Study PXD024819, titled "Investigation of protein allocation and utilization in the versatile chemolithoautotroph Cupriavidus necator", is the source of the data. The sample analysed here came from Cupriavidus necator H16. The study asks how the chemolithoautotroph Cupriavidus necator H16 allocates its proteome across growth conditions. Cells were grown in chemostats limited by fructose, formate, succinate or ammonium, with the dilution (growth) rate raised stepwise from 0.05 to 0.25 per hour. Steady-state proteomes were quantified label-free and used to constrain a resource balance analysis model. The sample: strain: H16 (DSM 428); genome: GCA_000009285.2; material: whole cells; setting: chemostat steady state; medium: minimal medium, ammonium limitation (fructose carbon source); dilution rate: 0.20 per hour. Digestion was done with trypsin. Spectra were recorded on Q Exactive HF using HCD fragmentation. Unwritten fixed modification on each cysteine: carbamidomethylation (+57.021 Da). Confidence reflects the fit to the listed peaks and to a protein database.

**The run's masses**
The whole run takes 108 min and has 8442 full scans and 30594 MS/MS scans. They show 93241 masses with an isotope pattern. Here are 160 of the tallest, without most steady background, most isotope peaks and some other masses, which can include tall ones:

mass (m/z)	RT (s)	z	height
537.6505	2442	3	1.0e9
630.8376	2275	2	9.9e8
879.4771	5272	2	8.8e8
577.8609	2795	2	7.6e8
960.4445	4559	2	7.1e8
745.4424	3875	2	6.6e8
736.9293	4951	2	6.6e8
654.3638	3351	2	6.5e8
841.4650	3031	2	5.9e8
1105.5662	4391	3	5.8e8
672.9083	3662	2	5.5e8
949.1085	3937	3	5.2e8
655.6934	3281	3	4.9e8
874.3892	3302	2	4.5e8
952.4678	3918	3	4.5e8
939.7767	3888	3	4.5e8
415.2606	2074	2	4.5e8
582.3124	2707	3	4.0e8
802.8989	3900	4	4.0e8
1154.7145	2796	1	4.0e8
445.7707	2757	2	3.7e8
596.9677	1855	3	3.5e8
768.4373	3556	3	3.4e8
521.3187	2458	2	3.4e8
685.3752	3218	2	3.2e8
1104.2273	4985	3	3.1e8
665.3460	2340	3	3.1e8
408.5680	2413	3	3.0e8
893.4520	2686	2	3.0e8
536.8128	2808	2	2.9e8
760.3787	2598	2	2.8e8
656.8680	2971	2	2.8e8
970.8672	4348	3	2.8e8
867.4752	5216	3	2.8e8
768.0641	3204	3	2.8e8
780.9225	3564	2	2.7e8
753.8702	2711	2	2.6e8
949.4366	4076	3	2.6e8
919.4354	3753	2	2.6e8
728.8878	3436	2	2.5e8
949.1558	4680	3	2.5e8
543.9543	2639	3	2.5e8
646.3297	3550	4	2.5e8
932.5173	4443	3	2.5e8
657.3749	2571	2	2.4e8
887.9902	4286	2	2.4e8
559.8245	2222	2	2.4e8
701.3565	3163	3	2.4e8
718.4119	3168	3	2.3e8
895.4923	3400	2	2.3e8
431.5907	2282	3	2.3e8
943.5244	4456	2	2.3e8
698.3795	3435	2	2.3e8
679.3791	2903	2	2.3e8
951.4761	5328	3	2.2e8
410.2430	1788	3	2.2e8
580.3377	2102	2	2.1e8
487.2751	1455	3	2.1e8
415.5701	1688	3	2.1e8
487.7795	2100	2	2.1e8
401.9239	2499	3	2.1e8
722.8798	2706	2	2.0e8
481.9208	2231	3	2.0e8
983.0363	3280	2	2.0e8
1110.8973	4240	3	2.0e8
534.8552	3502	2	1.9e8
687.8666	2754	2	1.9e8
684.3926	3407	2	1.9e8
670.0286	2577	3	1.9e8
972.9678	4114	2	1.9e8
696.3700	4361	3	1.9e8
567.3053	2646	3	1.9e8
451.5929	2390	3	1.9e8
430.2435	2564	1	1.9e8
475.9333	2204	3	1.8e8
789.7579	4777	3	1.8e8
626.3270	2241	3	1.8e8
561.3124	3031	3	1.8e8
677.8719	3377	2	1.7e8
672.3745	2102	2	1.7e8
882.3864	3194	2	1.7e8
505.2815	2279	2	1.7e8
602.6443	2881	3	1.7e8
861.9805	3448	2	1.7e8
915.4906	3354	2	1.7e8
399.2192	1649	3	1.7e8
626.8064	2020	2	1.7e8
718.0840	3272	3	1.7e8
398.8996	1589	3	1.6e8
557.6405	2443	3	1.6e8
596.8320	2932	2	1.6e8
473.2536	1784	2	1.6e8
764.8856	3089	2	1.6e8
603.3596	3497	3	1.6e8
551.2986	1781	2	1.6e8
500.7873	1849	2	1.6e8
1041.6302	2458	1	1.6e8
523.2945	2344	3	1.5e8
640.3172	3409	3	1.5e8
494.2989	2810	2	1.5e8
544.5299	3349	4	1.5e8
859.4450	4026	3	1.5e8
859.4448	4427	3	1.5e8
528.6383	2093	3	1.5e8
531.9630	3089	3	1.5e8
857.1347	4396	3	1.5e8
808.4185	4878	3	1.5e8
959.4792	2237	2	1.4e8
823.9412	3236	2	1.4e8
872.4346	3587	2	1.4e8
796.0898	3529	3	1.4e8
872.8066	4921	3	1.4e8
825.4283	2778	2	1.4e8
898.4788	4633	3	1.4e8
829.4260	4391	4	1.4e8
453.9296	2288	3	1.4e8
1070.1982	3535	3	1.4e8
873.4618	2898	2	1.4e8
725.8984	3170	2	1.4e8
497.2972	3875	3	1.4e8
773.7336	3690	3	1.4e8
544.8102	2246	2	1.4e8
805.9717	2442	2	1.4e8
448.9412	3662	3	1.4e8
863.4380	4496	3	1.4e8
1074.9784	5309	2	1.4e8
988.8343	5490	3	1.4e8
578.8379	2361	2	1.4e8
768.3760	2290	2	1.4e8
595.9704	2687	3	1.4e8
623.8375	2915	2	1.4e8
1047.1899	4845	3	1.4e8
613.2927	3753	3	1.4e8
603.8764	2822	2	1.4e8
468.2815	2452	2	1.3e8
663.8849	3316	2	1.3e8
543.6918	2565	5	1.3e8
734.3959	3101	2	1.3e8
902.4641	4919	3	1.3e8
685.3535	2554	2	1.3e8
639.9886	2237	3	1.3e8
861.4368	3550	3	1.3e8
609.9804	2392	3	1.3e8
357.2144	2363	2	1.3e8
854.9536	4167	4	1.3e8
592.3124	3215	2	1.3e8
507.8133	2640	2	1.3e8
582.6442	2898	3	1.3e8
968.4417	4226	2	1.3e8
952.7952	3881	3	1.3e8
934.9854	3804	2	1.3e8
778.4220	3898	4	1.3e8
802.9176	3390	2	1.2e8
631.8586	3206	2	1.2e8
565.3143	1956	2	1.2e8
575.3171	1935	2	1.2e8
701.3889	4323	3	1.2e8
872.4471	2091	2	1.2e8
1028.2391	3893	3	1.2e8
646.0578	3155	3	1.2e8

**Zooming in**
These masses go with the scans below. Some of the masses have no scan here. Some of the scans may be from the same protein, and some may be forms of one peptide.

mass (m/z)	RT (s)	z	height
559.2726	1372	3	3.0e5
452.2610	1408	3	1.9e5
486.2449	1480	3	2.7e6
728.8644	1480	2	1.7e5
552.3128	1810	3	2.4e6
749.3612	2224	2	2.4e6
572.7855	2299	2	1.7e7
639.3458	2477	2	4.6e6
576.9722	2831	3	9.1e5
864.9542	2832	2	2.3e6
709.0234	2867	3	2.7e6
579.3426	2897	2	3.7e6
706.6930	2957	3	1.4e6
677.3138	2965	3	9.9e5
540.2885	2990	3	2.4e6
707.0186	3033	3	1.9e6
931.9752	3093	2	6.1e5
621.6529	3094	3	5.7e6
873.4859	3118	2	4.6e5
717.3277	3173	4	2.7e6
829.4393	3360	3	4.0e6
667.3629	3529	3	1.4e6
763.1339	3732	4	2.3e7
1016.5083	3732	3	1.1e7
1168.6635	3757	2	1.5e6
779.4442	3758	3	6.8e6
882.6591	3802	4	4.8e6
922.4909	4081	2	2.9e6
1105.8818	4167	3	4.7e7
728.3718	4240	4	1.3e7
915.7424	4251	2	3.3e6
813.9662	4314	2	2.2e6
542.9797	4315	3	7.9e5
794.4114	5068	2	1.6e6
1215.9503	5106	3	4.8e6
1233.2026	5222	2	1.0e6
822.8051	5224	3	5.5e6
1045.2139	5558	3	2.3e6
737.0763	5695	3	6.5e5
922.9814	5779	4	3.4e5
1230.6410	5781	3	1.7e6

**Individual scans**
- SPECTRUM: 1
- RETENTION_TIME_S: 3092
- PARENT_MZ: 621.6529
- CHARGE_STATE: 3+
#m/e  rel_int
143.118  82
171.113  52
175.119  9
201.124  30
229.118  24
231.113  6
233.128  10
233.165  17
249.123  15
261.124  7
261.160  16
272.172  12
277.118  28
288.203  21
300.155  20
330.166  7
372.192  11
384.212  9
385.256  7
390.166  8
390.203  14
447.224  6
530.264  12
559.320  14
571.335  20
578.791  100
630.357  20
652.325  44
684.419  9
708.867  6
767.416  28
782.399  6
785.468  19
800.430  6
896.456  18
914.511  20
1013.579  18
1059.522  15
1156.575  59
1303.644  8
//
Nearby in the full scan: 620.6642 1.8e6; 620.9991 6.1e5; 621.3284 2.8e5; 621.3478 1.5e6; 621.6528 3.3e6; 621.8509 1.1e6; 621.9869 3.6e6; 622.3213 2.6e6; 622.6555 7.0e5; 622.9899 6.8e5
Explained peaks: y1 at 175.119, y2 at 288.203, y5 at 559.320, y6 at 630.357, y7 at 767.416, y7++ at 384.212, y8 at 896.456, y9 at 1059.522, y9++ at 530.264, y10 at 1156.575, y10++ at 578.791, y11 at 1303.644, y11++ at 652.325, y12++ at 708.867, y13++ at 782.399, b2 at 171.113, b3 at 300.155, b4 at 447.224, a2 at 143.118, internal-VE-CO at 201.124, internal-VE at 229.118, internal-PY-CO at 233.128, internal-FL-CO at 233.165, internal-EF-CO at 249.123, internal-PY at 261.124, internal-FL at 261.160, internal-EF at 277.118, internal-EFL-H2O at 372.192, internal-PYE at 390.166, internal-EFL at 390.203
Potential peptides: {"AVEFLFPYEHAAAELR": "99%"}
Protein: 2-oxo-tetronate isomerase (otnI, Q0KBD1)

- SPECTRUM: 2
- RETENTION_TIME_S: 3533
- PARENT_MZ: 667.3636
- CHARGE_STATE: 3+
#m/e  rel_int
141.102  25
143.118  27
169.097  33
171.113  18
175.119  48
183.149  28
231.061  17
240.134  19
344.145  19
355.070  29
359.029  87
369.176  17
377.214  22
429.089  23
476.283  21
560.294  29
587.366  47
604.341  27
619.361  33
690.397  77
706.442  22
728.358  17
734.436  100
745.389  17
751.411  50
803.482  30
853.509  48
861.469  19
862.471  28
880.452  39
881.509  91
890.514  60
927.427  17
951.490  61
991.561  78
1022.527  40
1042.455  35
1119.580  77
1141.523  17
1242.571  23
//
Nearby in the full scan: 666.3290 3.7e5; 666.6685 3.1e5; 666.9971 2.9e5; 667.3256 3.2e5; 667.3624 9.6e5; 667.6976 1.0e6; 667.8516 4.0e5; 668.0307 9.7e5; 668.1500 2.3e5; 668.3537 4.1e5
Explained peaks: y1 at 175.119, y3 at 377.214, y4 at 476.283, y5 at 604.341, y6 at 751.411, y7 at 880.452, y8 at 951.490, y9 at 1022.527, y10 at 1119.580, y10++ at 560.294, b5 at 587.366, b6 at 734.436, b7 at 881.509, a6 at 706.442, a7 at 853.509, internal-PA-CO at 141.102, internal-AV-CO at 143.118, internal-PA at 169.097, internal-AV at 171.113, internal-PAA at 240.134, internal-PAAE at 369.176
Potential peptides: {"RFLAVFFPAAEFQVTTR": "99%"}
Protein: DNA topoisomerase (topB, Q0K5G1)

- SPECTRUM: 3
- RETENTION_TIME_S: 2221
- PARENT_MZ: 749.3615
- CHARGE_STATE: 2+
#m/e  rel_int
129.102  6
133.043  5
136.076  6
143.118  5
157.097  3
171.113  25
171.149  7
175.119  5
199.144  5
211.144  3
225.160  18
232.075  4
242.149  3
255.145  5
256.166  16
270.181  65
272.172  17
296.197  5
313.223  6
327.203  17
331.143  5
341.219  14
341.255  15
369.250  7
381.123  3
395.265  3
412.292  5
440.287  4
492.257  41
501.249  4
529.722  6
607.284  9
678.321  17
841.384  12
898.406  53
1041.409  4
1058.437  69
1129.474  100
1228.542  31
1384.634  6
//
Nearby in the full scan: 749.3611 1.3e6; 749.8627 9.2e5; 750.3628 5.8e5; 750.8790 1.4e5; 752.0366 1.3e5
Explained peaks: y1 at 175.119, y2 at 272.172, y4 at 492.257, y5 at 607.284, y6 at 678.321, y7 at 841.384, y8 at 898.406, y9 at 1058.437, y9++ at 529.722, y10 at 1129.474, y11 at 1228.542, y13 at 1384.634, b2 at 171.113, b3 at 270.181, b4 at 369.250, b5 at 440.287, y2-NH3 at 255.145, y9-NH3 at 1041.409, a2 at 143.118, a4 at 341.255, a5 at 412.292, internal-GV-CO at 129.102, internal-GV at 157.097, internal-VV-CO at 171.149, internal-VV at 199.144, internal-AC at 232.075, internal-GVV at 256.166, internal-GVVA at 327.203, internal-VAC at 331.143, internal-CGY at 381.123, immonium C(cam) at 133.043, immonium Y at 136.076
Potential peptides: {"IGVVACGYADGYPR": "99%"}
Protein: Alanine racemase (alr, Q0K9V9)

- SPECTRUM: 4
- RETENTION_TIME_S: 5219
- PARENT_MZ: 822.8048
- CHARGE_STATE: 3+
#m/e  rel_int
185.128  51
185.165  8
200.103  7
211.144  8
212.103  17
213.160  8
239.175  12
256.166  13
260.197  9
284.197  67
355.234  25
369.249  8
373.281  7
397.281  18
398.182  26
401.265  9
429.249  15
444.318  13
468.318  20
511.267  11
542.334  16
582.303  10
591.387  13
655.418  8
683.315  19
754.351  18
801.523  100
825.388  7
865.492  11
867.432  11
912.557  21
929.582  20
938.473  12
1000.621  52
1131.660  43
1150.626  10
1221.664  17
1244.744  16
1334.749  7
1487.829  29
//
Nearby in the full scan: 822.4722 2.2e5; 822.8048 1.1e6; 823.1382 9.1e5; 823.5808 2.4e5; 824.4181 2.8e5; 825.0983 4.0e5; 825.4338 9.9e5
Explained peaks: y2 at 260.197, y3 at 373.281, y4 at 444.318, y5 at 591.387, y7 at 801.523, y7++ at 401.265, y8 at 929.582, y9 at 1000.621, y10 at 1131.660, y11 at 1244.744, y14 at 1487.829, b2 at 185.128, b3 at 284.197, b4 at 397.281, b5 at 468.318, b8 at 865.492, b11 at 1150.626, b12 at 1221.664, b13 at 1334.749, y8-NH3 at 912.557, internal-LV-CO at 185.165, internal-AQ at 200.103, internal-PL at 211.144, internal-PN at 212.103, internal-LV at 213.160, internal-PNW at 398.182, internal-PLFA at 429.249, internal-PNWI at 511.267, internal-PLFAL at 542.334, internal-PLFALL at 655.418, internal-PNWIGD at 683.315
Potential peptides: {"ALVIAPNWIGDALMAQPLFALLK via the M+1 peak": "99%"}
Protein: lipopolysaccharide heptosyltransferase II (rfaF3, Q0KE63)

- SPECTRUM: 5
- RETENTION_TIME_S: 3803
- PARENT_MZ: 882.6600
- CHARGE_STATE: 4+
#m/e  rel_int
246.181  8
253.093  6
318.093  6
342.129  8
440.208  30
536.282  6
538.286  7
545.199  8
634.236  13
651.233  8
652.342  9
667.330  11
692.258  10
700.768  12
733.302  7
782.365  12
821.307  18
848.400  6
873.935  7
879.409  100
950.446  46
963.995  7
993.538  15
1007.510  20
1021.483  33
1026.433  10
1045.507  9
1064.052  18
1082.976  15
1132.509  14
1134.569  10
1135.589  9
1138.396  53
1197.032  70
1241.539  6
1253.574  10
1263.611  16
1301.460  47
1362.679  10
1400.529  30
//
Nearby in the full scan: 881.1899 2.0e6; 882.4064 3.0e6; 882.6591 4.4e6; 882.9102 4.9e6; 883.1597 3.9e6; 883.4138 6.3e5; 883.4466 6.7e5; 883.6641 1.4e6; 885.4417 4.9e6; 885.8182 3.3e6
Explained peaks: y2 at 246.181, y4 at 538.286, y5 at 667.330, y7 at 879.409, y7++ at 440.208, y8 at 950.446, y9 at 1021.483, y10 at 1134.569, y11 at 1263.611, y12 at 1362.679, y18++ at 963.995, y19++ at 1007.510, y20++ at 1064.052, b2 at 253.093, b4 at 545.199, b6 at 821.307, b9 at 1138.396, b10 at 1301.460, b10++ at 651.233, b11 at 1400.529, b11++ at 700.768, b18++ at 1026.433, b19++ at 1082.976, b20++ at 1132.509, b21++ at 1197.032, b22++ at 1253.574, internal-SDD at 318.093, internal-PDE at 342.129, internal-PDEYE at 634.236, internal-PDEYEV at 733.302
Potential peptides: {"HDEYFESDDYVLSSAVGHLVEIAAPDEYEVK via the M+1 peak": "99%"}
Protein: DNA topoisomerase (topB, Q0K5G1)

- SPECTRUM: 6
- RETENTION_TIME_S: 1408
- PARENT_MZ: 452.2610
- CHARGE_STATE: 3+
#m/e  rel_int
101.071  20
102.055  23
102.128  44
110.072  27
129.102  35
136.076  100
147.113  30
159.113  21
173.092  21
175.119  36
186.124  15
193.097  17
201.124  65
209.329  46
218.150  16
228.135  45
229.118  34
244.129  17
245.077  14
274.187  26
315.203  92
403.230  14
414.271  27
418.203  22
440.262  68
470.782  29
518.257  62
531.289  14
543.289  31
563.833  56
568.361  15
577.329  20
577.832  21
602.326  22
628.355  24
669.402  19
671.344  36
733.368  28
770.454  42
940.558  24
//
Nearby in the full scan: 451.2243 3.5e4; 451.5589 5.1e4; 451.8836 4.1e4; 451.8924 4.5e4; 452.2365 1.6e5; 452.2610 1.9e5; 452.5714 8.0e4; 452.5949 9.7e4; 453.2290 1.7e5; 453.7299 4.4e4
Explained peaks: y1 at 175.119, y4 at 440.262, y5 at 568.361, y6 at 669.402, y7 at 770.454, y9 at 940.558, y9++ at 470.782, y11++ at 563.833, y12++ at 628.355, b2 at 229.118, a2 at 201.124, internal-SVG at 244.129, immonium E at 102.055
Potential peptides: {"VESVGLTTKPPAR": "99%"}
Protein: DNA topoisomerase (topB, Q0K5G1)
Likely co-fragmented peptide: GRLTDAGYDEVR, 3+, precursor 451.22. Ions: y2 at 274.187, y3 at 403.230, y4 at 518.257, b5 at 543.289, b7 at 671.344

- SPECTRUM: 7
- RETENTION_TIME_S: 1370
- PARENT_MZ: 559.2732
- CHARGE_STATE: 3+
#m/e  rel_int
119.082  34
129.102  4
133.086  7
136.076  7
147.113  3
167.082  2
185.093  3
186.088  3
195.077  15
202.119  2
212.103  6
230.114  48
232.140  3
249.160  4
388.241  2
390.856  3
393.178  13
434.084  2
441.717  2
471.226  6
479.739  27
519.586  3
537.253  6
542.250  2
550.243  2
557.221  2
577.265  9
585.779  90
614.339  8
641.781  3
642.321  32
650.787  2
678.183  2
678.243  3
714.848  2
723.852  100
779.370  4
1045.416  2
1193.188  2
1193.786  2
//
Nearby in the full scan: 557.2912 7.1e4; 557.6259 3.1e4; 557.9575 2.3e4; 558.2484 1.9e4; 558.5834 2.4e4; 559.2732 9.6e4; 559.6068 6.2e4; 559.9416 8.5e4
Explained peaks: y2 at 232.140, y3 at 388.241, y5 at 614.339, y8++ at 479.739, y9++ at 537.253, y10++ at 585.779, y11++ at 642.321, y12++ at 723.852, b2 at 230.114, b3 at 393.178, y8-NH3++ at 471.226, y10-NH3++ at 577.265, y12-H2O++ at 714.848, y13-NH3++ at 779.370, b2-H2O at 212.103, a2 at 202.119, internal-PDQSE at 557.221, immonium Y at 136.076
Potential peptides: {"TQYLPDQSEPERGR": "99%"}
Protein: Protein ApaG (apaG, Q0K6I6)

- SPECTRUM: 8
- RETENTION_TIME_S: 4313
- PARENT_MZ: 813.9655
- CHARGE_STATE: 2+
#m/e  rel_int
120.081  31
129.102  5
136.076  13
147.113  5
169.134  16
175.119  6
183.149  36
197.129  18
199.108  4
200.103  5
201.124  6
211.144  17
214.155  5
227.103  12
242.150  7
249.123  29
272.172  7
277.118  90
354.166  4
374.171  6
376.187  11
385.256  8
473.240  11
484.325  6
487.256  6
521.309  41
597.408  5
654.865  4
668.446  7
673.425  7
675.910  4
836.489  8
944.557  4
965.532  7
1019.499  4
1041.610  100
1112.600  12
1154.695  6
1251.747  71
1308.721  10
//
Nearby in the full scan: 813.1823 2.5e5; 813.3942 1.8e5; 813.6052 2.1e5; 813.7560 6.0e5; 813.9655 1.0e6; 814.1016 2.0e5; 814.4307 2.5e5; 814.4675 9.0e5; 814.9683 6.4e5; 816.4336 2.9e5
Explained peaks: y1 at 175.119, y2 at 272.172, y3 at 385.256, y4 at 484.325, y5 at 597.408, y6 at 668.446, y8 at 944.557, y9 at 1041.610, y9++ at 521.309, y10 at 1154.695, y11 at 1251.747, y12++ at 675.910, b2 at 277.118, b3 at 376.187, b4 at 473.240, a2 at 249.123, internal-VP-CO at 169.134, internal-PI-CO at 183.149, internal-VP at 197.129, internal-PE-CO at 199.108, internal-PI at 211.144, internal-PE at 227.103, internal-PEF at 374.171, internal-IPEF at 487.256, immonium F at 120.081
Potential peptides: {"FEVPIPEFALVLPR": "99%"}
Protein: Protein ApaG (apaG, Q0K6I6)

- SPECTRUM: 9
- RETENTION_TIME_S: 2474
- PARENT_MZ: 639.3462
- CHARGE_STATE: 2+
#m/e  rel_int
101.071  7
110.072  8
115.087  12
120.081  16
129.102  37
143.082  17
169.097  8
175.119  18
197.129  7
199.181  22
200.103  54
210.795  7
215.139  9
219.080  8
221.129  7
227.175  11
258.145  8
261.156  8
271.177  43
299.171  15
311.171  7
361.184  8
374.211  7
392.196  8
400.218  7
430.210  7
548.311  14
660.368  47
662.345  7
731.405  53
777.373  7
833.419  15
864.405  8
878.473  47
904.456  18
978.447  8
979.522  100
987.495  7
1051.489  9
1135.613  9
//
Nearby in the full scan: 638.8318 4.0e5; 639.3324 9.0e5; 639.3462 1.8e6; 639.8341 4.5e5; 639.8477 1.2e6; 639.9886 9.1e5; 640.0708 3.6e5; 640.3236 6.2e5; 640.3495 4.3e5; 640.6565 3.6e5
Explained peaks: y1 at 175.119, y6 at 660.368, y7 at 731.405, y8 at 878.473, y9 at 979.522, y11 at 1135.613, b2 at 143.082, b3 at 200.103, b4 at 299.171, b5 at 400.218, a2 at 115.087, a4 at 271.177, internal-GVT at 258.145, immonium F at 120.081
Potential peptides: {"AAGVTFAGSLVER": "99%"}
Protein: Fumarylacetoacetate hydrolase (H16_B0324, Q0K4F0)

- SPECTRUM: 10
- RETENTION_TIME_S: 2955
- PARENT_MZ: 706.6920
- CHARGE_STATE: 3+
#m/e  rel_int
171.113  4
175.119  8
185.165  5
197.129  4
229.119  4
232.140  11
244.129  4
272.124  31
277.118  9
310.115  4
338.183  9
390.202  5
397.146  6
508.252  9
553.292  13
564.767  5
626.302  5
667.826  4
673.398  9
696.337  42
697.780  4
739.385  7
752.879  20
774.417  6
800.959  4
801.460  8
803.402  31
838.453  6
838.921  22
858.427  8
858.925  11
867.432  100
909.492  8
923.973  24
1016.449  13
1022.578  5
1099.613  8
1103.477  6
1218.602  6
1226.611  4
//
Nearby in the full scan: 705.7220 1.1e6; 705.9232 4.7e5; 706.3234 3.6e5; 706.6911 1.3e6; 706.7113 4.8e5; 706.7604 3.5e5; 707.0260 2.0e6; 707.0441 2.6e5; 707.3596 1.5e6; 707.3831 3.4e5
Explained peaks: y1 at 175.119, y2 at 232.140, y4 at 508.252, y9++ at 553.292, y11++ at 667.826, y12++ at 696.337, y13++ at 752.879, y14++ at 803.402, y15++ at 838.921, y16++ at 867.432, y17++ at 923.973, b3 at 272.124, b13 at 1226.611, y16-H2O++ at 858.427, y16-NH3++ at 858.925, b15-H2O++ at 739.385, a3 at 244.129, internal-LG at 171.113, internal-FE at 277.118
Potential peptides: {"GDVLGATLGNDVNLRDFEGR": "99%"}
Protein: Fumarylacetoacetate hydrolase (H16_B0324, Q0K4F0)

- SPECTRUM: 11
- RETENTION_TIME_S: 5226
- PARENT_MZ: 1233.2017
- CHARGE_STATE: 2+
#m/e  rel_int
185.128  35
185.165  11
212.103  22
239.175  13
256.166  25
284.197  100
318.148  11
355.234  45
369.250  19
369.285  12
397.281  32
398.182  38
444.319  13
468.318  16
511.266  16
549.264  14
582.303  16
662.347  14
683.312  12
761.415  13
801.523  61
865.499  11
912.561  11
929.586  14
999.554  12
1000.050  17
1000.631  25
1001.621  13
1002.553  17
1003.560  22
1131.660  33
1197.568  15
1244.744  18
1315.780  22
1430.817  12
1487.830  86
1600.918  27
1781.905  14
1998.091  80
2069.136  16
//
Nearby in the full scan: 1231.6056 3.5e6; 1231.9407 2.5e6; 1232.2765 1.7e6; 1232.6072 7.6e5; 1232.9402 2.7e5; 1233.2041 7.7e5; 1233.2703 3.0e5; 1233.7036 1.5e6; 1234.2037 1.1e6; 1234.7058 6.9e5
Explained peaks: y4 at 444.319, y7 at 801.523, y8 at 929.586, y10 at 1131.660, y11 at 1244.744, y12 at 1315.780, y13 at 1430.817, y14 at 1487.830, y15 at 1600.918, y18 at 1998.091, y18++ at 999.554, y19 at 2069.136, b2 at 185.128, b3 at 284.197, b4 at 397.281, b5 at 468.318, b8 at 865.499, y8-NH3 at 912.561, a4 at 369.285, internal-PN at 212.103, internal-PNW at 398.182, internal-PNWI at 511.266, internal-PNWIGD at 683.312, y18++ isotope at 1000.050
Potential peptides: {"ALVIAPNWIGDALMAQPLFALLK": "99%"}
Protein: lipopolysaccharide heptosyltransferase II (rfaF3, Q0KE63)

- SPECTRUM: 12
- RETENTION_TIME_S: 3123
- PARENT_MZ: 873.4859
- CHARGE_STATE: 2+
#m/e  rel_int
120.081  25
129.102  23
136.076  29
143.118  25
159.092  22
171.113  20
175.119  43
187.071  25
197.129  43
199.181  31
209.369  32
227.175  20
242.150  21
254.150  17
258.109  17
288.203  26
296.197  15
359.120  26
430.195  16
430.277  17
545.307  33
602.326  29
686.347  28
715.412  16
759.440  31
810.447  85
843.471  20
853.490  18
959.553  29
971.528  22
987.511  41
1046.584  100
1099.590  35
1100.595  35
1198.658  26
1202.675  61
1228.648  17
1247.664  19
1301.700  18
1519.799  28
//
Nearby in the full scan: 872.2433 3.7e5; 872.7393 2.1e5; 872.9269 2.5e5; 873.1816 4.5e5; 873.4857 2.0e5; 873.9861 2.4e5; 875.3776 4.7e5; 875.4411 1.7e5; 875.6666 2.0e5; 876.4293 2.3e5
Explained peaks: y1 at 175.119, y5 at 545.307, y7 at 759.440, y9 at 959.553, y10 at 1046.584, y12 at 1202.675, y15 at 1519.799, b2 at 227.175, b3-H2O at 296.197, a2 at 199.181
Potential peptides: {"LLSTEGVSSLTIGEIAR": "90%"}
Protein: TetR family transcriptional regulator (H16_B1708, Q0K0I1)
Likely co-fragmented peptide: QLGEAFITTVPDADLR, 2+, precursor 873.46. Ions: b2 at 242.150, y2 at 288.203, y6 at 686.347, y9 at 987.511, y10 at 1100.595, y11 at 1247.664

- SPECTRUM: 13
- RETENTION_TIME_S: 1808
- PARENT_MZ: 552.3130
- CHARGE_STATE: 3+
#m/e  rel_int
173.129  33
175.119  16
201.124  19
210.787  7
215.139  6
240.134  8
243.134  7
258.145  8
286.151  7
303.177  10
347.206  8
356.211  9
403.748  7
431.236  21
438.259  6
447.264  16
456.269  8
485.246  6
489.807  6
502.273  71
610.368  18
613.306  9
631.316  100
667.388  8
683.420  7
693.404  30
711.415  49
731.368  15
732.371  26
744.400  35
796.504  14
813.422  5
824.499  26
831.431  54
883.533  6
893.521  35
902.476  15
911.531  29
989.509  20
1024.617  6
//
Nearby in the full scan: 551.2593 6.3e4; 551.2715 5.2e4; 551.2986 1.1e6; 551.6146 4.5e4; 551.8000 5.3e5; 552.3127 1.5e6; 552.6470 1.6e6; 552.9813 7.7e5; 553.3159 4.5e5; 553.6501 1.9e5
Explained peaks: nothing assigned
Potential peptides: no confident match

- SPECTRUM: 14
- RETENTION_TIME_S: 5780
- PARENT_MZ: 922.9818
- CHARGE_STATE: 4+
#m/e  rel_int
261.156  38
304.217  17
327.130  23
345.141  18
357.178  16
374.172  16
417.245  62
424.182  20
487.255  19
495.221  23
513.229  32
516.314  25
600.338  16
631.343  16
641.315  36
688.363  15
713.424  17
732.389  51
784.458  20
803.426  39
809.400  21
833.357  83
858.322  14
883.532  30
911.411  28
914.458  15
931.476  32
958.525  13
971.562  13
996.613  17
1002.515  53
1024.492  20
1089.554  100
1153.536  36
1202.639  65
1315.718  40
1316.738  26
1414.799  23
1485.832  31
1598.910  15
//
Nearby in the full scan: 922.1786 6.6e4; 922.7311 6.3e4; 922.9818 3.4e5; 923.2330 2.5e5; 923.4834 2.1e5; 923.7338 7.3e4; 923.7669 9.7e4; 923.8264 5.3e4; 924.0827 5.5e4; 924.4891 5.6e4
Explained peaks: y2 at 261.156, y4 at 417.245, y5 at 516.314, y6 at 631.343, y7 at 732.389, y8 at 803.426, y9 at 931.476, y10 at 1002.515, y11 at 1089.554, y12 at 1202.639, y13 at 1315.718, y14 at 1414.799, y15 at 1485.832, y16 at 1598.910, b3 at 345.141, b5 at 513.229, b9 at 911.411, b10 at 1024.492, b11 at 1153.536, y9-NH3 at 914.458, b3-H2O at 327.130, b4-H2O at 424.182, b5-H2O at 495.221, internal-PFE at 374.172, internal-PFEL at 487.255, internal-PFELL at 600.338, internal-PATELE at 641.315, internal-PFELLI at 713.424
Potential peptides: {"ETNPAPATELEYSSPFELLIAVLLSAQATDVGVNK via the M+1 peak": "99%"}
Protein: Endonuclease III (nth, Q0KCI3)

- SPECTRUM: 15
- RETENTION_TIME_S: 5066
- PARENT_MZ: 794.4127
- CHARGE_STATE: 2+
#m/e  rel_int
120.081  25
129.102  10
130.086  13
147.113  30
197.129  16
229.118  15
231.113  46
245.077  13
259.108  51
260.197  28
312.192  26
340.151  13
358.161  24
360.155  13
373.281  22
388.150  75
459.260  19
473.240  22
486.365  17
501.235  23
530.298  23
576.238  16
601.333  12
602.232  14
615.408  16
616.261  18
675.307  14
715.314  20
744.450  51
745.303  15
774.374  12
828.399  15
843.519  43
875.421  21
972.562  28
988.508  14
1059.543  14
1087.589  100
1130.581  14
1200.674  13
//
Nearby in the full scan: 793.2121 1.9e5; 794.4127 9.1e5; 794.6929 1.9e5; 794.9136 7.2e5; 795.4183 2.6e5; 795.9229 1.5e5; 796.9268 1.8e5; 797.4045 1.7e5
Explained peaks: y1 at 147.113, y2 at 260.197, y3 at 373.281, y4 at 486.365, y5 at 615.408, y6 at 744.450, y7 at 843.519, y8 at 972.562, y9 at 1087.589, y10 at 1200.674, b2 at 259.108, b3 at 388.150, b4 at 501.235, b5 at 616.261, b6 at 745.303, y1-H2O at 129.102, y1-NH3 at 130.086, a2 at 231.113, a3 at 360.155, a4 at 473.240, internal-ID at 229.118, internal-DE at 245.077, internal-EID-H2O at 340.151, internal-EID at 358.161, immonium F at 120.081
Potential peptides: {"(pyro)-QFEIDEVEELLLK": "99%"}
Protein: DNA topoisomerase (topB, Q0K5G1)

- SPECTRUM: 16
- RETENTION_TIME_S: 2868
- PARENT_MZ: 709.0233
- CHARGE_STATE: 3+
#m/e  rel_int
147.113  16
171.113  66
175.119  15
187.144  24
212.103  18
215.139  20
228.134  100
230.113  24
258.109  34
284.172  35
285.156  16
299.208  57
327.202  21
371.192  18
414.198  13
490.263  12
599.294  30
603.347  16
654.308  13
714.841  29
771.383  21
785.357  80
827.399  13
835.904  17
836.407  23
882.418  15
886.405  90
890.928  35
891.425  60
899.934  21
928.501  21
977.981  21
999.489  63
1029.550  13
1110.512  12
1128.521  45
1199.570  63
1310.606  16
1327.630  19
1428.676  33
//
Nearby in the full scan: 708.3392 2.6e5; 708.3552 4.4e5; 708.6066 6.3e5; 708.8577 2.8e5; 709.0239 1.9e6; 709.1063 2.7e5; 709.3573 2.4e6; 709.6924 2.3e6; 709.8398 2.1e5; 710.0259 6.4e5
Explained peaks: y1 at 147.113, y2 at 284.172, y4 at 599.294, y6 at 785.357, y7 at 886.405, y8 at 999.489, y10 at 1199.570, y11 at 1327.630, y12 at 1428.676, y12++ at 714.841, y13++ at 771.383, y14++ at 835.904, y15++ at 899.934, y17++ at 977.981, b2 at 171.113, b3 at 228.134, b4 at 327.202, y9-H2O at 1110.512, y11-NH3 at 1310.606, y14-NH3++ at 827.399, y15-H2O++ at 890.928, y15-NH3++ at 891.425, a4 at 299.208, internal-LT-CO at 187.144, internal-TQ-H2O at 212.103, internal-LT at 215.139, internal-TQ at 230.113, internal-QE at 258.109, internal-GVQ at 285.156, internal-QEL at 371.192, internal-GVQE at 414.198, y14++ isotope at 836.407
Potential peptides: {"GLGVQELTQAELTGEWEHK": "99%"}
Protein: DNA topoisomerase (topB, Q0K5G1)

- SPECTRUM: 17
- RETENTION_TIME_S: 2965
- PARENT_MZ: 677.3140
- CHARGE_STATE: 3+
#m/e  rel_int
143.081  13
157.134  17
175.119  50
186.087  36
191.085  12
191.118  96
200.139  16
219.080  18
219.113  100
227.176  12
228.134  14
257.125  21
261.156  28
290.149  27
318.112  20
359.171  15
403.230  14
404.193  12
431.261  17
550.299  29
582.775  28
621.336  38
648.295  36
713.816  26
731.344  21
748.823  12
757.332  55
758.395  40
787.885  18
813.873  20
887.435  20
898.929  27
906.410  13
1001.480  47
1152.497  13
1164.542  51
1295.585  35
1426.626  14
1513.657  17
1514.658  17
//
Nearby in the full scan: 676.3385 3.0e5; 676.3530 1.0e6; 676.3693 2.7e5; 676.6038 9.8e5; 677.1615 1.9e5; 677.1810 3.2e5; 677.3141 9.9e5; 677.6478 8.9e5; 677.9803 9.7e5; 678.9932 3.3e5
Explained peaks: y1 at 175.119, y3 at 403.230, y4 at 550.299, y5 at 621.336, y6 at 758.395, y7 at 887.435, y8 at 1001.480, y9 at 1164.542, y9++ at 582.775, y10 at 1295.585, y10++ at 648.295, y11 at 1426.626, y11++ at 713.816, y12 at 1513.657, y12++ at 757.332, y13++ at 813.873, y15++ at 906.410, b2 at 219.113, b3 at 290.149, b4 at 404.193, y12-NH3++ at 748.823, a2 at 191.118, internal-AA at 143.081, internal-AN at 186.087, internal-SM-CO at 191.085, internal-NL-CO at 200.139, internal-SM at 219.080, internal-NL at 228.134, internal-AAN at 257.125, y12 isotope at 1514.658
Potential peptides: {"FAANLSMMYNEHAFLDR": "99%"}
Protein: 2-oxo-tetronate isomerase (otnI, Q0KBD1)

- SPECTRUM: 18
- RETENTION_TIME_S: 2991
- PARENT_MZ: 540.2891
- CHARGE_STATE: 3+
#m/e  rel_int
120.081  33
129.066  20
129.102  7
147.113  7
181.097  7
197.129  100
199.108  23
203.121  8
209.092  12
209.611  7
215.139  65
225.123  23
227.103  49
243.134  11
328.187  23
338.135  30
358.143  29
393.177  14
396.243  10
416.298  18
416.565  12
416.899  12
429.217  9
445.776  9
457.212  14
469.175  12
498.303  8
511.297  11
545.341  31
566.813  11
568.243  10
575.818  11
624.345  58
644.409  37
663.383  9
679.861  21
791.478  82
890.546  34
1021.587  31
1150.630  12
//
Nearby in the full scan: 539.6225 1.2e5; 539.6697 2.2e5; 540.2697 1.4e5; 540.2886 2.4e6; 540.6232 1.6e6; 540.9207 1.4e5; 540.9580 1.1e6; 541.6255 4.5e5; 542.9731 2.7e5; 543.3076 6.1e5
Explained peaks: y1 at 147.113, y3 at 416.298, y4 at 545.341, y5 at 644.409, y6 at 791.478, y6++ at 396.243, y7 at 890.546, y7++ at 445.776, y8 at 1021.587, y8++ at 511.297, y9 at 1150.630, y9++ at 575.818, y10++ at 624.345, y10+++ at 416.565, b2 at 243.134, y1-H2O at 129.102, y9-H2O++ at 566.813, y11-H2O++ at 679.861, b2-H2O at 225.123, a2 at 215.139, internal-EP-CO at 199.108, internal-EP-H2O at 209.092, internal-EP at 227.103, internal-PEM at 358.143, internal-PEMV at 457.212, internal-VELR at 498.303, immonium F at 120.081, y10+++ isotope at 416.899
Potential peptides: {"EIEPEMVFVELRK": "99%"}
Protein: lipopolysaccharide heptosyltransferase II (rfaF3, Q0KE63)

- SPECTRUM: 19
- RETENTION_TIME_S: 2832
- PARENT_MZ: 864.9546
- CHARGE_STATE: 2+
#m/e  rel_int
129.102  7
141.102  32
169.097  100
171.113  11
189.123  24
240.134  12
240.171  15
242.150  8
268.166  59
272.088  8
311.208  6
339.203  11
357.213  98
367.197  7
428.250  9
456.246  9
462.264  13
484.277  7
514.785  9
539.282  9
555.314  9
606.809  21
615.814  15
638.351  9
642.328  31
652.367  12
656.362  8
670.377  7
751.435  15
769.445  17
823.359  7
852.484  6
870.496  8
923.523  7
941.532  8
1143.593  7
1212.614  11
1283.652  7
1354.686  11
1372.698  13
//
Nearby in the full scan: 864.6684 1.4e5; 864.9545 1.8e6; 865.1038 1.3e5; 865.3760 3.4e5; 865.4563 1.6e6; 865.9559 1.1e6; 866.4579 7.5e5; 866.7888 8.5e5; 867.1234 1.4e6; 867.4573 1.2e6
Explained peaks: y2 at 189.123, y4 at 357.213, y5 at 428.250, b5 at 484.277, b6 at 555.314, b7 at 656.362, b8 at 769.445, b9 at 870.496, b10 at 941.532, b12 at 1143.593, b15 at 1372.698, y2-H2O at 171.113, y3-H2O at 242.150, y4-H2O at 339.203, b4-H2O at 367.197, b7-H2O at 638.351, b8-H2O at 751.435, b9-H2O at 852.484, b10-H2O at 923.523, b13-H2O at 1212.614, b14-H2O at 1283.652, b15-H2O at 1354.686, internal-AP-CO at 141.102, internal-AP at 169.097, internal-AAP at 240.134, internal-PAV at 268.166, internal-PTSVA at 456.246
Potential peptides: {"VPTSVATITASDSAAPAVA": "99%"}
Protein: Alanine racemase (alr, Q0K9V9)

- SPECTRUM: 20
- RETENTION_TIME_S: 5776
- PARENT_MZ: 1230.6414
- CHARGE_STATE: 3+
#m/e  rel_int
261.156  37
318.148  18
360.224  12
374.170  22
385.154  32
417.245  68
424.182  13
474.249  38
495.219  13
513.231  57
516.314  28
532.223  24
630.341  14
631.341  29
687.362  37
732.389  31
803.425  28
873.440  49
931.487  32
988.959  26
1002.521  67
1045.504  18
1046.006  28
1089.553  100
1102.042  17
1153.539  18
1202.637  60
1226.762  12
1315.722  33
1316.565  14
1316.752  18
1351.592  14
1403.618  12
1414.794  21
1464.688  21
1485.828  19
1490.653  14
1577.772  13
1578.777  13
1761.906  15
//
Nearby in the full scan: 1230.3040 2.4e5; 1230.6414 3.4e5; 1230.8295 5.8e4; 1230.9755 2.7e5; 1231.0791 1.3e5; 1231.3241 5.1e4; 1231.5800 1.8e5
Explained peaks: y2 at 261.156, y3 at 360.224, y4 at 417.245, y5 at 516.314, y6 at 631.341, y7 at 732.389, y8 at 803.425, y9 at 931.487, y10 at 1002.521, y11 at 1089.553, y12 at 1202.637, y13 at 1315.722, y14 at 1414.794, y15 at 1485.828, b5 at 513.231, b11 at 1153.539, b14 at 1490.653, b4-H2O at 424.182, b5-H2O at 495.219, internal-PFE at 374.170
Potential peptides: {"ETNPAPATELEYSSPFELLIAVLLSAQATDVGVNK via the M+2 peak": "99%"}
Protein: Endonuclease III (nth, Q0KCI3)

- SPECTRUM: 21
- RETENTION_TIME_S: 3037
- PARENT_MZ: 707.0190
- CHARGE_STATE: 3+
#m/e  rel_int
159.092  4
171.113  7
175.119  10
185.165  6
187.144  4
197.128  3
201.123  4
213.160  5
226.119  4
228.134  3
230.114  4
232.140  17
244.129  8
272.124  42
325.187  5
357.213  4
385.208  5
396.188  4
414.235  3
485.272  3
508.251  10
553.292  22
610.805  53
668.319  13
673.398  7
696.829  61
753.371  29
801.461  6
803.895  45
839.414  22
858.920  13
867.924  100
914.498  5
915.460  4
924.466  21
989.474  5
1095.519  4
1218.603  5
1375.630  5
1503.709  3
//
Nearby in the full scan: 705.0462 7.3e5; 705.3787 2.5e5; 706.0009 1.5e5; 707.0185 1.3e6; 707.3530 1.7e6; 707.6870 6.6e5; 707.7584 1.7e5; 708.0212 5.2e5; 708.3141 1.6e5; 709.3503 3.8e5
Relative to scan 10, this peptide measures about 0.98 Da heavier. The peaks in common include that scan's b3, y1, y2, y4 and y9++. Shifted by that mass, divided by the ion's charge: that scan's y11++ to 668.319, y12++ to 696.829, y13++ to 753.371, y14++ to 803.895, y15++ to 839.414.
Explained peaks: y1 at 175.119, y2 at 232.140, y4 at 508.251, y9++ at 553.292, y10++ at 610.805, y11++ at 668.319, y12++ at 696.829, y13++ at 753.371, y14++ at 803.895, y15++ at 839.414, y16++ at 867.924, y17++ at 924.466, b3 at 272.124, b4 at 385.208, y8-NH3 at 989.474, y12-NH3 at 1375.630, y16-H2O++ at 858.920, y17-H2O++ at 915.460, a3 at 244.129, a4 at 357.213, internal-LG at 171.113, internal-VL-CO at 185.165, internal-VL at 213.160, internal-NL at 228.134, internal-GAT at 230.114
Potential peptides: {"GDVLGATLGN(deam)DVNLRDFEGR": "99%"}
Protein: Fumarylacetoacetate hydrolase (H16_B0324, Q0K4F0)

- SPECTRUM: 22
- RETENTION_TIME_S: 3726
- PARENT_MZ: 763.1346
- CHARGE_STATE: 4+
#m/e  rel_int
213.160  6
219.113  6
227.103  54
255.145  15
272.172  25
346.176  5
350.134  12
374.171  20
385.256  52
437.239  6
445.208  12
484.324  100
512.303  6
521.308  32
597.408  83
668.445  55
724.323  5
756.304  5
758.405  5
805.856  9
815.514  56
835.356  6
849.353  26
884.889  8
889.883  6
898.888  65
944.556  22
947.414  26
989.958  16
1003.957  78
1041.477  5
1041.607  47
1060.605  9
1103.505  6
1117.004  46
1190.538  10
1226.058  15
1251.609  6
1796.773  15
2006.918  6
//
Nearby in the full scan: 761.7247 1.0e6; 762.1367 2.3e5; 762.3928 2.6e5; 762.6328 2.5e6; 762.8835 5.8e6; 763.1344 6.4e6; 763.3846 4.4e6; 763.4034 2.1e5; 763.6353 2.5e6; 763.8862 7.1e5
Explained peaks: y2 at 272.172, y3 at 385.256, y4 at 484.324, y5 at 597.408, y6 at 668.445, y7 at 815.514, y8 at 944.556, y9 at 1041.607, y9++ at 521.308, b3 at 350.134, b6 at 756.304, b14++ at 849.353, b15 at 1796.773, b15++ at 898.888, b16++ at 947.414, b17 at 2006.918, b17++ at 1003.957, b19++ at 1117.004, b20++ at 1190.538, b21++ at 1226.058, y2-NH3 at 255.145, y9-H2O++ at 512.303, b15-H2O++ at 889.883, internal-LV at 213.160, internal-FA at 219.113, internal-PE at 227.103, internal-PEF at 374.171, internal-PIPE at 437.239, internal-PEFA at 445.208
Potential peptides: {"GEYFCVAEDGHRFEVPIPEFALVLPR via the M+2 peak": "99%"}
Protein: Protein ApaG (apaG, Q0K6I6)

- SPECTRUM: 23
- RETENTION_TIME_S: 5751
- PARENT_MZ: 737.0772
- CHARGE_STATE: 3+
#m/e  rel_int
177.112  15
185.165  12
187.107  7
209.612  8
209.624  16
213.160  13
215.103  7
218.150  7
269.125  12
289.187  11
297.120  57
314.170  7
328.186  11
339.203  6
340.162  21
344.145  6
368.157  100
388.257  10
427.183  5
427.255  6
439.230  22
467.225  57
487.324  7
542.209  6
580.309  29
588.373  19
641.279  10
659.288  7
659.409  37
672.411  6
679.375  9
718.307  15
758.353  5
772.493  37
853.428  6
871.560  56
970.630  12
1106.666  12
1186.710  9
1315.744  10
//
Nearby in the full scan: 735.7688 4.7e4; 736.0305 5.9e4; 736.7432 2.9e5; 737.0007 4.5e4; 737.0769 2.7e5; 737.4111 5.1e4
Explained peaks: nothing assigned
Potential peptides: unknown

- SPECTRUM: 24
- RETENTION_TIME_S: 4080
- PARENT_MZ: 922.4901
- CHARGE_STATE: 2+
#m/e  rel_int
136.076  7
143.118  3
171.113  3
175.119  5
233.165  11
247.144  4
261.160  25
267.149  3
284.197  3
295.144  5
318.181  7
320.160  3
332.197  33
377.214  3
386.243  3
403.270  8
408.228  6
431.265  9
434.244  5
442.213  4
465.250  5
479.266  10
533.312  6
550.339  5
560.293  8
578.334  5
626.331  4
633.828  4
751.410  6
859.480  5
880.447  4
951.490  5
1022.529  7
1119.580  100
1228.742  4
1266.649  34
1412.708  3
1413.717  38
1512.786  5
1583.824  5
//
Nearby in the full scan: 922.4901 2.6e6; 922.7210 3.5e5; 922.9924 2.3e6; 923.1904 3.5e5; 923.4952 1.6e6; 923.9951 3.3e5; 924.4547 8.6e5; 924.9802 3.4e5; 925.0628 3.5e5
Compared with scan 2, the neutral mass is about 156.10 Da lighter. The peaks in common include scan 2's y1, y3, y6, y7, y8, y9, y10 and y10++. Moved by the same mass: scan 2's b5 to 431.265 (b4 here), b6 to 578.334 (b5 here).
Explained peaks: y1 at 175.119, y3 at 377.214, y6 at 751.410, y7 at 880.447, y8 at 951.490, y9 at 1022.529, y10 at 1119.580, y10++ at 560.293, y11 at 1266.649, y11++ at 633.828, y12 at 1413.717, y13 at 1512.786, y14 at 1583.824, b2 at 261.160, b3 at 332.197, b4 at 431.265, b5 at 578.334, a2 at 233.165, a4 at 403.270, a5 at 550.339, internal-AV-CO at 143.118, internal-AV at 171.113, internal-VF at 247.144, internal-FF-CO at 267.149, internal-LAV at 284.197, internal-FF at 295.144, internal-AVF at 318.181, internal-AVFF at 465.250
Potential peptides: {"FLAVFFPAAEFQVTTR": "99%"}
Protein: DNA topoisomerase (topB, Q0K5G1)

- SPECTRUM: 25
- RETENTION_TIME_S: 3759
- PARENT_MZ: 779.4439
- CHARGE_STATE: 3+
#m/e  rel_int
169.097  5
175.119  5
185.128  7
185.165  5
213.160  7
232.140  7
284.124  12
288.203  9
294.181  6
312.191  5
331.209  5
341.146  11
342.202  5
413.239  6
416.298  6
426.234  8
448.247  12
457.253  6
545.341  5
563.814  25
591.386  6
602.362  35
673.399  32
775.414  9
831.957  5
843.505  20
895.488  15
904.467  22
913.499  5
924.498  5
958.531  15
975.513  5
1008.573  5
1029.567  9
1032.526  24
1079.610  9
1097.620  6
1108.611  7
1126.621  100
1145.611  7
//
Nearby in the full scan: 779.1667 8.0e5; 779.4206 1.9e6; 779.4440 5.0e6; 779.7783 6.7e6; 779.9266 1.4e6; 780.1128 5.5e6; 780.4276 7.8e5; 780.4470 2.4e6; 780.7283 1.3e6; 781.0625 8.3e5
Explained peaks: y1 at 175.119, y2 at 232.140, y3 at 331.209, y5 at 545.341, y6 at 602.362, y7 at 673.399, y9 at 843.505, y10 at 958.531, y11 at 1029.567, y12 at 1126.621, y12++ at 563.814, b2 at 185.128, b11 at 1097.620, y12-H2O at 1108.611, b6-H2O at 591.386, b11-H2O at 1079.610, internal-PA at 169.097, internal-LV-CO at 185.165, internal-LV at 213.160, internal-PAD at 284.124, internal-PLT-H2O at 294.181, internal-PLT at 312.191, internal-PADG at 341.146
Potential peptides: {"ALPLTLSATQTLPADGLAGTLVGR": "99%"}
Protein: Fumarylacetoacetate hydrolase (H16_B0324, Q0K4F0)

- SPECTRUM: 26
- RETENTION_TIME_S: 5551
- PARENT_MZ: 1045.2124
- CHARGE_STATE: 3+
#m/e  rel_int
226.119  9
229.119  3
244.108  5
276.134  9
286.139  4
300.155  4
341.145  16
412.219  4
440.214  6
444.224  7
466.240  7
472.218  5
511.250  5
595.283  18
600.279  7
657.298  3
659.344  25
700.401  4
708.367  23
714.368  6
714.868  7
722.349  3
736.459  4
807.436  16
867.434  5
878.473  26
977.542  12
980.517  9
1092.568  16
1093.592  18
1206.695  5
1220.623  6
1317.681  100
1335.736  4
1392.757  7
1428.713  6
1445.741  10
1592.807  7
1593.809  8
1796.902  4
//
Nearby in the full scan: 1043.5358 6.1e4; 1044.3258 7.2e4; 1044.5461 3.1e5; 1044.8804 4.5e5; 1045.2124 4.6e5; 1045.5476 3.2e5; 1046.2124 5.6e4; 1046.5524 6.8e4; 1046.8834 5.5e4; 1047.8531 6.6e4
Explained peaks: y3 at 466.240, y4 at 595.283, y5 at 708.367, y6 at 807.436, y7 at 878.473, y8 at 977.542, y9 at 1092.568, y10 at 1220.623, y11 at 1317.681, y11++ at 659.344, y12 at 1445.741, y13 at 1592.807, y15 at 1796.902, b2 at 229.119, b3 at 286.139, b4 at 472.218, b5 at 600.279, b6 at 657.298, b8 at 867.434, b9 at 980.517, b10 at 1093.592, b11 at 1206.695, b12 at 1335.736, b13 at 1392.757, y12-NH3 at 1428.713, y12-H2O++ at 714.368, y12-NH3++ at 714.868, a4 at 444.224, internal-QP at 226.119, internal-GW at 244.108, internal-FQ at 276.134, internal-LEG at 300.155, internal-PQD at 341.145, internal-PQDV at 440.214, internal-PQDVA at 511.250, y13 isotope at 1593.809
Potential peptides: {"DLGWQGPILLLEGFFQPQDVAVIEQYR via the M+2 peak": "99%"}
Protein: Alanine racemase (alr, Q0K9V9)

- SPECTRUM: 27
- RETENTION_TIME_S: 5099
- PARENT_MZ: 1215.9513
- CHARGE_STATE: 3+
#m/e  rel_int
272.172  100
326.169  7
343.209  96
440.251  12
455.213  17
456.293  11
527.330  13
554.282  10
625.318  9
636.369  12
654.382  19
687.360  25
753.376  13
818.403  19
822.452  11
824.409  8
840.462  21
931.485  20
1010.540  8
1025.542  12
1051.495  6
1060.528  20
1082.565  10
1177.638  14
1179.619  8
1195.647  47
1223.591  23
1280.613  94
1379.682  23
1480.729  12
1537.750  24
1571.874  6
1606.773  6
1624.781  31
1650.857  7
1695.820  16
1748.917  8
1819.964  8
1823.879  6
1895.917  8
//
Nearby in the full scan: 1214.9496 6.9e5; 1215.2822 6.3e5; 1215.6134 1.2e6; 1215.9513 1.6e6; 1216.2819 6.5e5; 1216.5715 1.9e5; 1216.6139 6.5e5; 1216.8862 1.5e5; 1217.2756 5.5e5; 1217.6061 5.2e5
Explained peaks: y2 at 272.172, y3 at 343.209, y4 at 456.293, y5 at 527.330, y6 at 687.360, y7 at 818.403, y8 at 931.485, y9 at 1060.528, y10 at 1223.591, y11 at 1280.613, y12 at 1379.682, y13 at 1480.729, y14 at 1537.750, y15 at 1624.781, y16 at 1695.820, y17 at 1823.879, b5 at 440.251, b7 at 654.382, b8 at 840.462, b10 at 1025.542, b11 at 1082.565, b12 at 1195.647, b17 at 1748.917, b18 at 1819.964, y15-H2O at 1606.773, b7-H2O at 636.369, b8-H2O at 822.452, b12-H2O at 1177.638, internal-PID at 326.169, internal-PIDE at 455.213, internal-PIDEV at 554.282, internal-PIDEVA at 625.318
Potential peptides: {"VGSPVTLWGQGLPIDEVAQASGTVGYELMCALAPR via the M+3 peak": "99%"}
Protein: Alanine racemase (alr, Q0K9V9)

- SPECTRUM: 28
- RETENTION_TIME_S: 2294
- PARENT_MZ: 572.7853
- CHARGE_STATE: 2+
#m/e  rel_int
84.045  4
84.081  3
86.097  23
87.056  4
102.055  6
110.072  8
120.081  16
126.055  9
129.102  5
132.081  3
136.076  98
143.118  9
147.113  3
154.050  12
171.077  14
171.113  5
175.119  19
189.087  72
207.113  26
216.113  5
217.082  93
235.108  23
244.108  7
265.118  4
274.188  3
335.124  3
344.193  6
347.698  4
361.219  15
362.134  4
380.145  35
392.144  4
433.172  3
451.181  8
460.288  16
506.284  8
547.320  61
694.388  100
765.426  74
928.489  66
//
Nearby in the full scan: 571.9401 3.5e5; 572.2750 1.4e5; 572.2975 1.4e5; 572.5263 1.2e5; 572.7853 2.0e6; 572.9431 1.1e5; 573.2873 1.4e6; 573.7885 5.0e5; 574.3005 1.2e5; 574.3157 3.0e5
Explained peaks: y1 at 175.119, y2 at 274.188, y3 at 361.219, y4 at 460.288, y5 at 547.320, y6 at 694.388, y6++ at 347.698, y7 at 765.426, y8 at 928.489, b2 at 217.082, b3 at 380.145, b4 at 451.181, y3-NH3 at 344.193, b3-H2O at 362.134, b4-H2O at 433.172, a2 at 189.087, internal-YA-CO at 207.113, internal-YA at 235.108, immonium E-H2O at 84.045, immonium E at 102.055, immonium F at 120.081, immonium Y at 136.076
Potential peptides: {"SEYAFSVSVR": "99%"}
Protein: Protein ApaG (apaG, Q0K6I6)

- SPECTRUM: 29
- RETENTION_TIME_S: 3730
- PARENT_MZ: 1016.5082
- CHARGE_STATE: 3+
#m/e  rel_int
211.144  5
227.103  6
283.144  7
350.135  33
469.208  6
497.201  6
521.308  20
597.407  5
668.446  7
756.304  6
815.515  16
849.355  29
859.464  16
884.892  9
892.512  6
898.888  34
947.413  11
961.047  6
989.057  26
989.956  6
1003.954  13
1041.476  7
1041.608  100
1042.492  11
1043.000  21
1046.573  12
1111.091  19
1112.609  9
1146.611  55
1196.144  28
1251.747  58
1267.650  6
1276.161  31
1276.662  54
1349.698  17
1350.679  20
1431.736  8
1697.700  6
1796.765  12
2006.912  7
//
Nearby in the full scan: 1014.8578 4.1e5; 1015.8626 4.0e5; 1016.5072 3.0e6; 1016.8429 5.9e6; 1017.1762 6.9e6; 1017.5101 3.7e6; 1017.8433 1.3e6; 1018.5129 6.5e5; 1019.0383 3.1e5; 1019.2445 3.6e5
Compared with scan 8, this peptide measures about 1420.59 Da heavier. Shared peaks include that scan's y5, y6, y9, y9++ and y11. Moved by the same mass: scan 8's b2 to 1697.700 (b14 here), b3 to 1796.765 (b15 here).
Explained peaks: y5 at 597.407, y6 at 668.446, y7 at 815.515, y9 at 1041.608, y9++ at 521.308, y11 at 1251.747, y17++ at 989.057, y18++ at 1046.573, y19++ at 1111.091, y20++ at 1146.611, y21++ at 1196.144, y22++ at 1276.161, y23++ at 1349.698, b3 at 350.135, b4 at 497.201, b6 at 756.304, b14 at 1697.700, b14++ at 849.355, b15 at 1796.765, b15++ at 898.888, b16++ at 947.413, b17 at 2006.912, b17++ at 1003.954, y22-NH3++ at 1267.650, a4 at 469.208, internal-PI at 211.144, internal-PE at 227.103, y22++ isotope at 1276.662
Potential peptides: {"GEYFCVAEDGHRFEVPIPEFALVLPR": "99%"}
Protein: Protein ApaG (apaG, Q0K6I6)

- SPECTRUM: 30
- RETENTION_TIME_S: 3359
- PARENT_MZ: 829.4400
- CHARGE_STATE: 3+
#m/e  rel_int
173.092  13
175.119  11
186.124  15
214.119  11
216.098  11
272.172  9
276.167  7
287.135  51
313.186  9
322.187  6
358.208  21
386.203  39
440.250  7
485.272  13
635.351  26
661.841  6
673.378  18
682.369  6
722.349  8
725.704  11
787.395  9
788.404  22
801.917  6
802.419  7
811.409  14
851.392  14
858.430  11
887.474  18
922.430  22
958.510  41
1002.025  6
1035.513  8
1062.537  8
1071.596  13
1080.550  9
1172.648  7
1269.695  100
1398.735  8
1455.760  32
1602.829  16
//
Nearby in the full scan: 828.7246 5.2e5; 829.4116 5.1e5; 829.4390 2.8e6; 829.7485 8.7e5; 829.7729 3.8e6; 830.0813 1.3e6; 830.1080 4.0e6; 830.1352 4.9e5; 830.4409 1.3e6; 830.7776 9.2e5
Explained peaks: y1 at 175.119, y2 at 322.187, y5 at 673.378, y6 at 788.404, y7 at 887.474, y8 at 958.510, y9 at 1071.596, y10 at 1172.648, y11 at 1269.695, y11++ at 635.351, y12 at 1398.735, y13 at 1455.760, y14 at 1602.829, y14++ at 801.917, b2 at 173.092, b3 at 287.135, b4 at 386.203, b5 at 485.272, a4 at 358.208, internal-NV-CO at 186.124, internal-NV at 214.119, internal-NT at 216.098, internal-NVV at 313.186, y14++ isotope at 802.419
Potential peptides: {"TANVVLNTAFGEPTIAVDTHIFR": "99%"}
Protein: Endonuclease III (nth, Q0KCI3)
Likely co-fragmented peptide: FGLNHIEPATLEELAEEM(ox)GLTR, 3+, precursor 829.41. Ions: y2 at 276.167, b6 at 682.369, y6 at 722.349, b7 at 811.409, y7 at 851.392, y8 at 922.430, y9 at 1035.513, b10 at 1080.550

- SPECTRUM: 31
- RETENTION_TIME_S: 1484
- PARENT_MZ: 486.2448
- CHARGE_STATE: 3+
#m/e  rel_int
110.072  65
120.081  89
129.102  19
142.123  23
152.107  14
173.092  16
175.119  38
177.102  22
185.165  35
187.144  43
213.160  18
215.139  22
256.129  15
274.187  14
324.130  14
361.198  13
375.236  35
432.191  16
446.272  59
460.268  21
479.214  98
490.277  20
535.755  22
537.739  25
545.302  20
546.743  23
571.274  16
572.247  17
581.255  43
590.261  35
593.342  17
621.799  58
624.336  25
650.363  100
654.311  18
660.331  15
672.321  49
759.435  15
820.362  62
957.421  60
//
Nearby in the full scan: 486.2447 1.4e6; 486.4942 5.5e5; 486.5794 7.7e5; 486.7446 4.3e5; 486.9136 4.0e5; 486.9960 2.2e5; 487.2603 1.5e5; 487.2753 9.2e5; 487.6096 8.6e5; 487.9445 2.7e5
Explained peaks: y1 at 175.119, y4 at 545.302, y5 at 660.331, y6 at 820.362, y7 at 957.421, y7++ at 479.214, y8++ at 535.755, y9++ at 571.274, y10++ at 621.799, y11++ at 672.321, b2 at 215.139, a2 at 187.144, internal-TA at 173.092, immonium H at 110.072
Potential peptides: {"LTTAIHCDEQLR": "99%"}
Protein: Alanine racemase (alr, Q0K9V9)

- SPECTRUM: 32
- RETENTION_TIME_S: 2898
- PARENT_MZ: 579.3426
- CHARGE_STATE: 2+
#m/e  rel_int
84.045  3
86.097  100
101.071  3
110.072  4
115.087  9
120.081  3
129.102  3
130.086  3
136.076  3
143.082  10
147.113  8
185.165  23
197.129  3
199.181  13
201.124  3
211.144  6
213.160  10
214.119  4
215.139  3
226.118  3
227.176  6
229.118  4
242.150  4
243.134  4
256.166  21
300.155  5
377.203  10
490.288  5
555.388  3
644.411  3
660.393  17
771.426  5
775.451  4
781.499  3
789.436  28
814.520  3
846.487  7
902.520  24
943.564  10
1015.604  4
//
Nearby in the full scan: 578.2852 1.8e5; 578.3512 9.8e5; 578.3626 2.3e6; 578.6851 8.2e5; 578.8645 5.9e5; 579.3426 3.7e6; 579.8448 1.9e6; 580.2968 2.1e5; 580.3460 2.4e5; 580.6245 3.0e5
Explained peaks: y1 at 147.113, y3 at 377.203, y4 at 490.288, y6 at 660.393, y7 at 789.436, y8 at 902.520, y9 at 1015.604, b2 at 143.082, b3 at 256.166, y1-H2O at 129.102, y1-NH3 at 130.086, y7-H2O at 771.426, a2 at 115.087, internal-LT-H2O at 197.129, internal-II-CO at 199.181, internal-LT at 215.139, internal-II at 227.176, internal-IE at 243.134, internal-IEG at 300.155, immonium E-H2O at 84.045, immonium L/I at 86.097
Potential peptides: {"AAIIEGLLTEK": "99%"}
Protein: DNA topoisomerase (topB, Q0K5G1)

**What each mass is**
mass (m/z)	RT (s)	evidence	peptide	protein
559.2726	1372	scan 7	TQYLPDQSEPERGR	apaG
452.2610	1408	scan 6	VESVGLTTKPPAR	topB
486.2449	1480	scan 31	LTTAIHCDEQLR	alr
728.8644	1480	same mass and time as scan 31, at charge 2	LTTAIHCDEQLR	alr
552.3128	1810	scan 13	unknown	-
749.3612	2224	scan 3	IGVVACGYADGYPR	alr
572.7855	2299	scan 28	SEYAFSVSVR	apaG
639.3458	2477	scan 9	AAGVTFAGSLVER	Fumarylacetoacetate hydrolase (Q0K4F0)
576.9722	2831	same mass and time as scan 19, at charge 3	VPTSVATITASDSAAPAVA	alr
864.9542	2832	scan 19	VPTSVATITASDSAAPAVA	alr
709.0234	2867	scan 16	GLGVQELTQAELTGEWEHK	topB
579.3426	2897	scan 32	AAIIEGLLTEK	topB
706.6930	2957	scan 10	GDVLGATLGNDVNLRDFEGR	Fumarylacetoacetate hydrolase (Q0K4F0)
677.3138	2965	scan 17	FAANLSMMYNEHAFLDR	otnI
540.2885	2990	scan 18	EIEPEMVFVELRK	rfaF3
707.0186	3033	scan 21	GDVLGATLGN(deam)DVNLRDFEGR	Fumarylacetoacetate hydrolase (Q0K4F0)
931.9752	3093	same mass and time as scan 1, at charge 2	AVEFLFPYEHAAAELR	otnI
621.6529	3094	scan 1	AVEFLFPYEHAAAELR	otnI
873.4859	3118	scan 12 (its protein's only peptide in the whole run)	LLSTEGVSSLTIGEIAR	TetR family transcriptional regulator (Q0K0I1) (rests on one peptide)
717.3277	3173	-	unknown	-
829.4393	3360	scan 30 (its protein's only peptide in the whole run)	TANVVLNTAFGEPTIAVDTHIFR	nth (rests on one peptide)
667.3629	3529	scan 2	RFLAVFFPAAEFQVTTR	topB
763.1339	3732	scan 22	GEYFCVAEDGHRFEVPIPEFALVLPR via the M+2 peak	apaG
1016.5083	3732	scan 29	GEYFCVAEDGHRFEVPIPEFALVLPR	apaG
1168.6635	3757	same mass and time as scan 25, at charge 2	ALPLTLSATQTLPADGLAGTLVGR	Fumarylacetoacetate hydrolase (Q0K4F0)
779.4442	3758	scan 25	ALPLTLSATQTLPADGLAGTLVGR	Fumarylacetoacetate hydrolase (Q0K4F0)
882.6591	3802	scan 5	HDEYFESDDYVLSSAVGHLVEIAAPDEYEVK via the M+1 peak	topB
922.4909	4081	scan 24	FLAVFFPAAEFQVTTR	topB
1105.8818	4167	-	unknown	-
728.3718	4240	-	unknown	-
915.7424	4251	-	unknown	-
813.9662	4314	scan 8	FEVPIPEFALVLPR	apaG
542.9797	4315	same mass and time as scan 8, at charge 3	FEVPIPEFALVLPR	apaG
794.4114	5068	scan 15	(pyro)-QFEIDEVEELLLK	topB
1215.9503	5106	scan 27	VGSPVTLWGQGLPIDEVAQASGTVGYELMCALAPR via the M+3 peak	alr
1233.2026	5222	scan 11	ALVIAPNWIGDALMAQPLFALLK	rfaF3
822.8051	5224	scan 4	ALVIAPNWIGDALMAQPLFALLK via the M+1 peak	rfaF3
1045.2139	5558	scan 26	DLGWQGPILLLEGFFQPQDVAVIEQYR via the M+2 peak	alr
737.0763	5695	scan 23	unknown	-
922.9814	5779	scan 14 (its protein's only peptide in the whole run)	ETNPAPATELEYSSPFELLIAVLLSAQATDVGVNK via the M+1 peak	nth (rests on one peptide)
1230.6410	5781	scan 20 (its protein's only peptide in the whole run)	ETNPAPATELEYSSPFELLIAVLLSAQATDVGVNK via the M+2 peak	nth (rests on one peptide)

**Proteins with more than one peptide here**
- Scans 1 and 17: 2 peptides of 2-oxo-tetronate isomerase (otnI, Q0KBD1). These scans cover residues 4-20 and 31-46 of its 260 residues.
- Scans 2, 5, 6, 15, 16, 24 and 32: 7 peptides of DNA topoisomerase (topB, Q0K5G1). These scans cover residues 27-57, 412-428, 480-492, 530-540, 564-582 and 661-673 of its 895 residues.
- Scans 3, 19, 26, 27 and 31: 5 peptides of Alanine racemase (alr, Q0K9V9). These scans cover residues 69-107, 265-278 and 320-373 of its 373 residues.
- Scans 4, 11 and 18: 2 peptides of lipopolysaccharide heptosyltransferase II (rfaF3, Q0KE63). These scans cover residues 4-26 and 323-335 of its 340 residues.
- Scans 7, 8, 22, 28 and 29: 4 peptides of Protein ApaG (apaG, Q0K6I6). These scans cover residues 2-25 and 96-121 of its 124 residues.
- Scans 9, 10, 21 and 25: 3 peptides of Fumarylacetoacetate hydrolase (H16_B0324, Q0K4F0). These scans cover residues 2-25, 112-124 and 228-247 of its 399 residues.
- Scans 14, 20 and 30: 2 peptides of Endonuclease III (nth, Q0KCI3). These scans cover residues 15-49 and 121-143 of its 214 residues.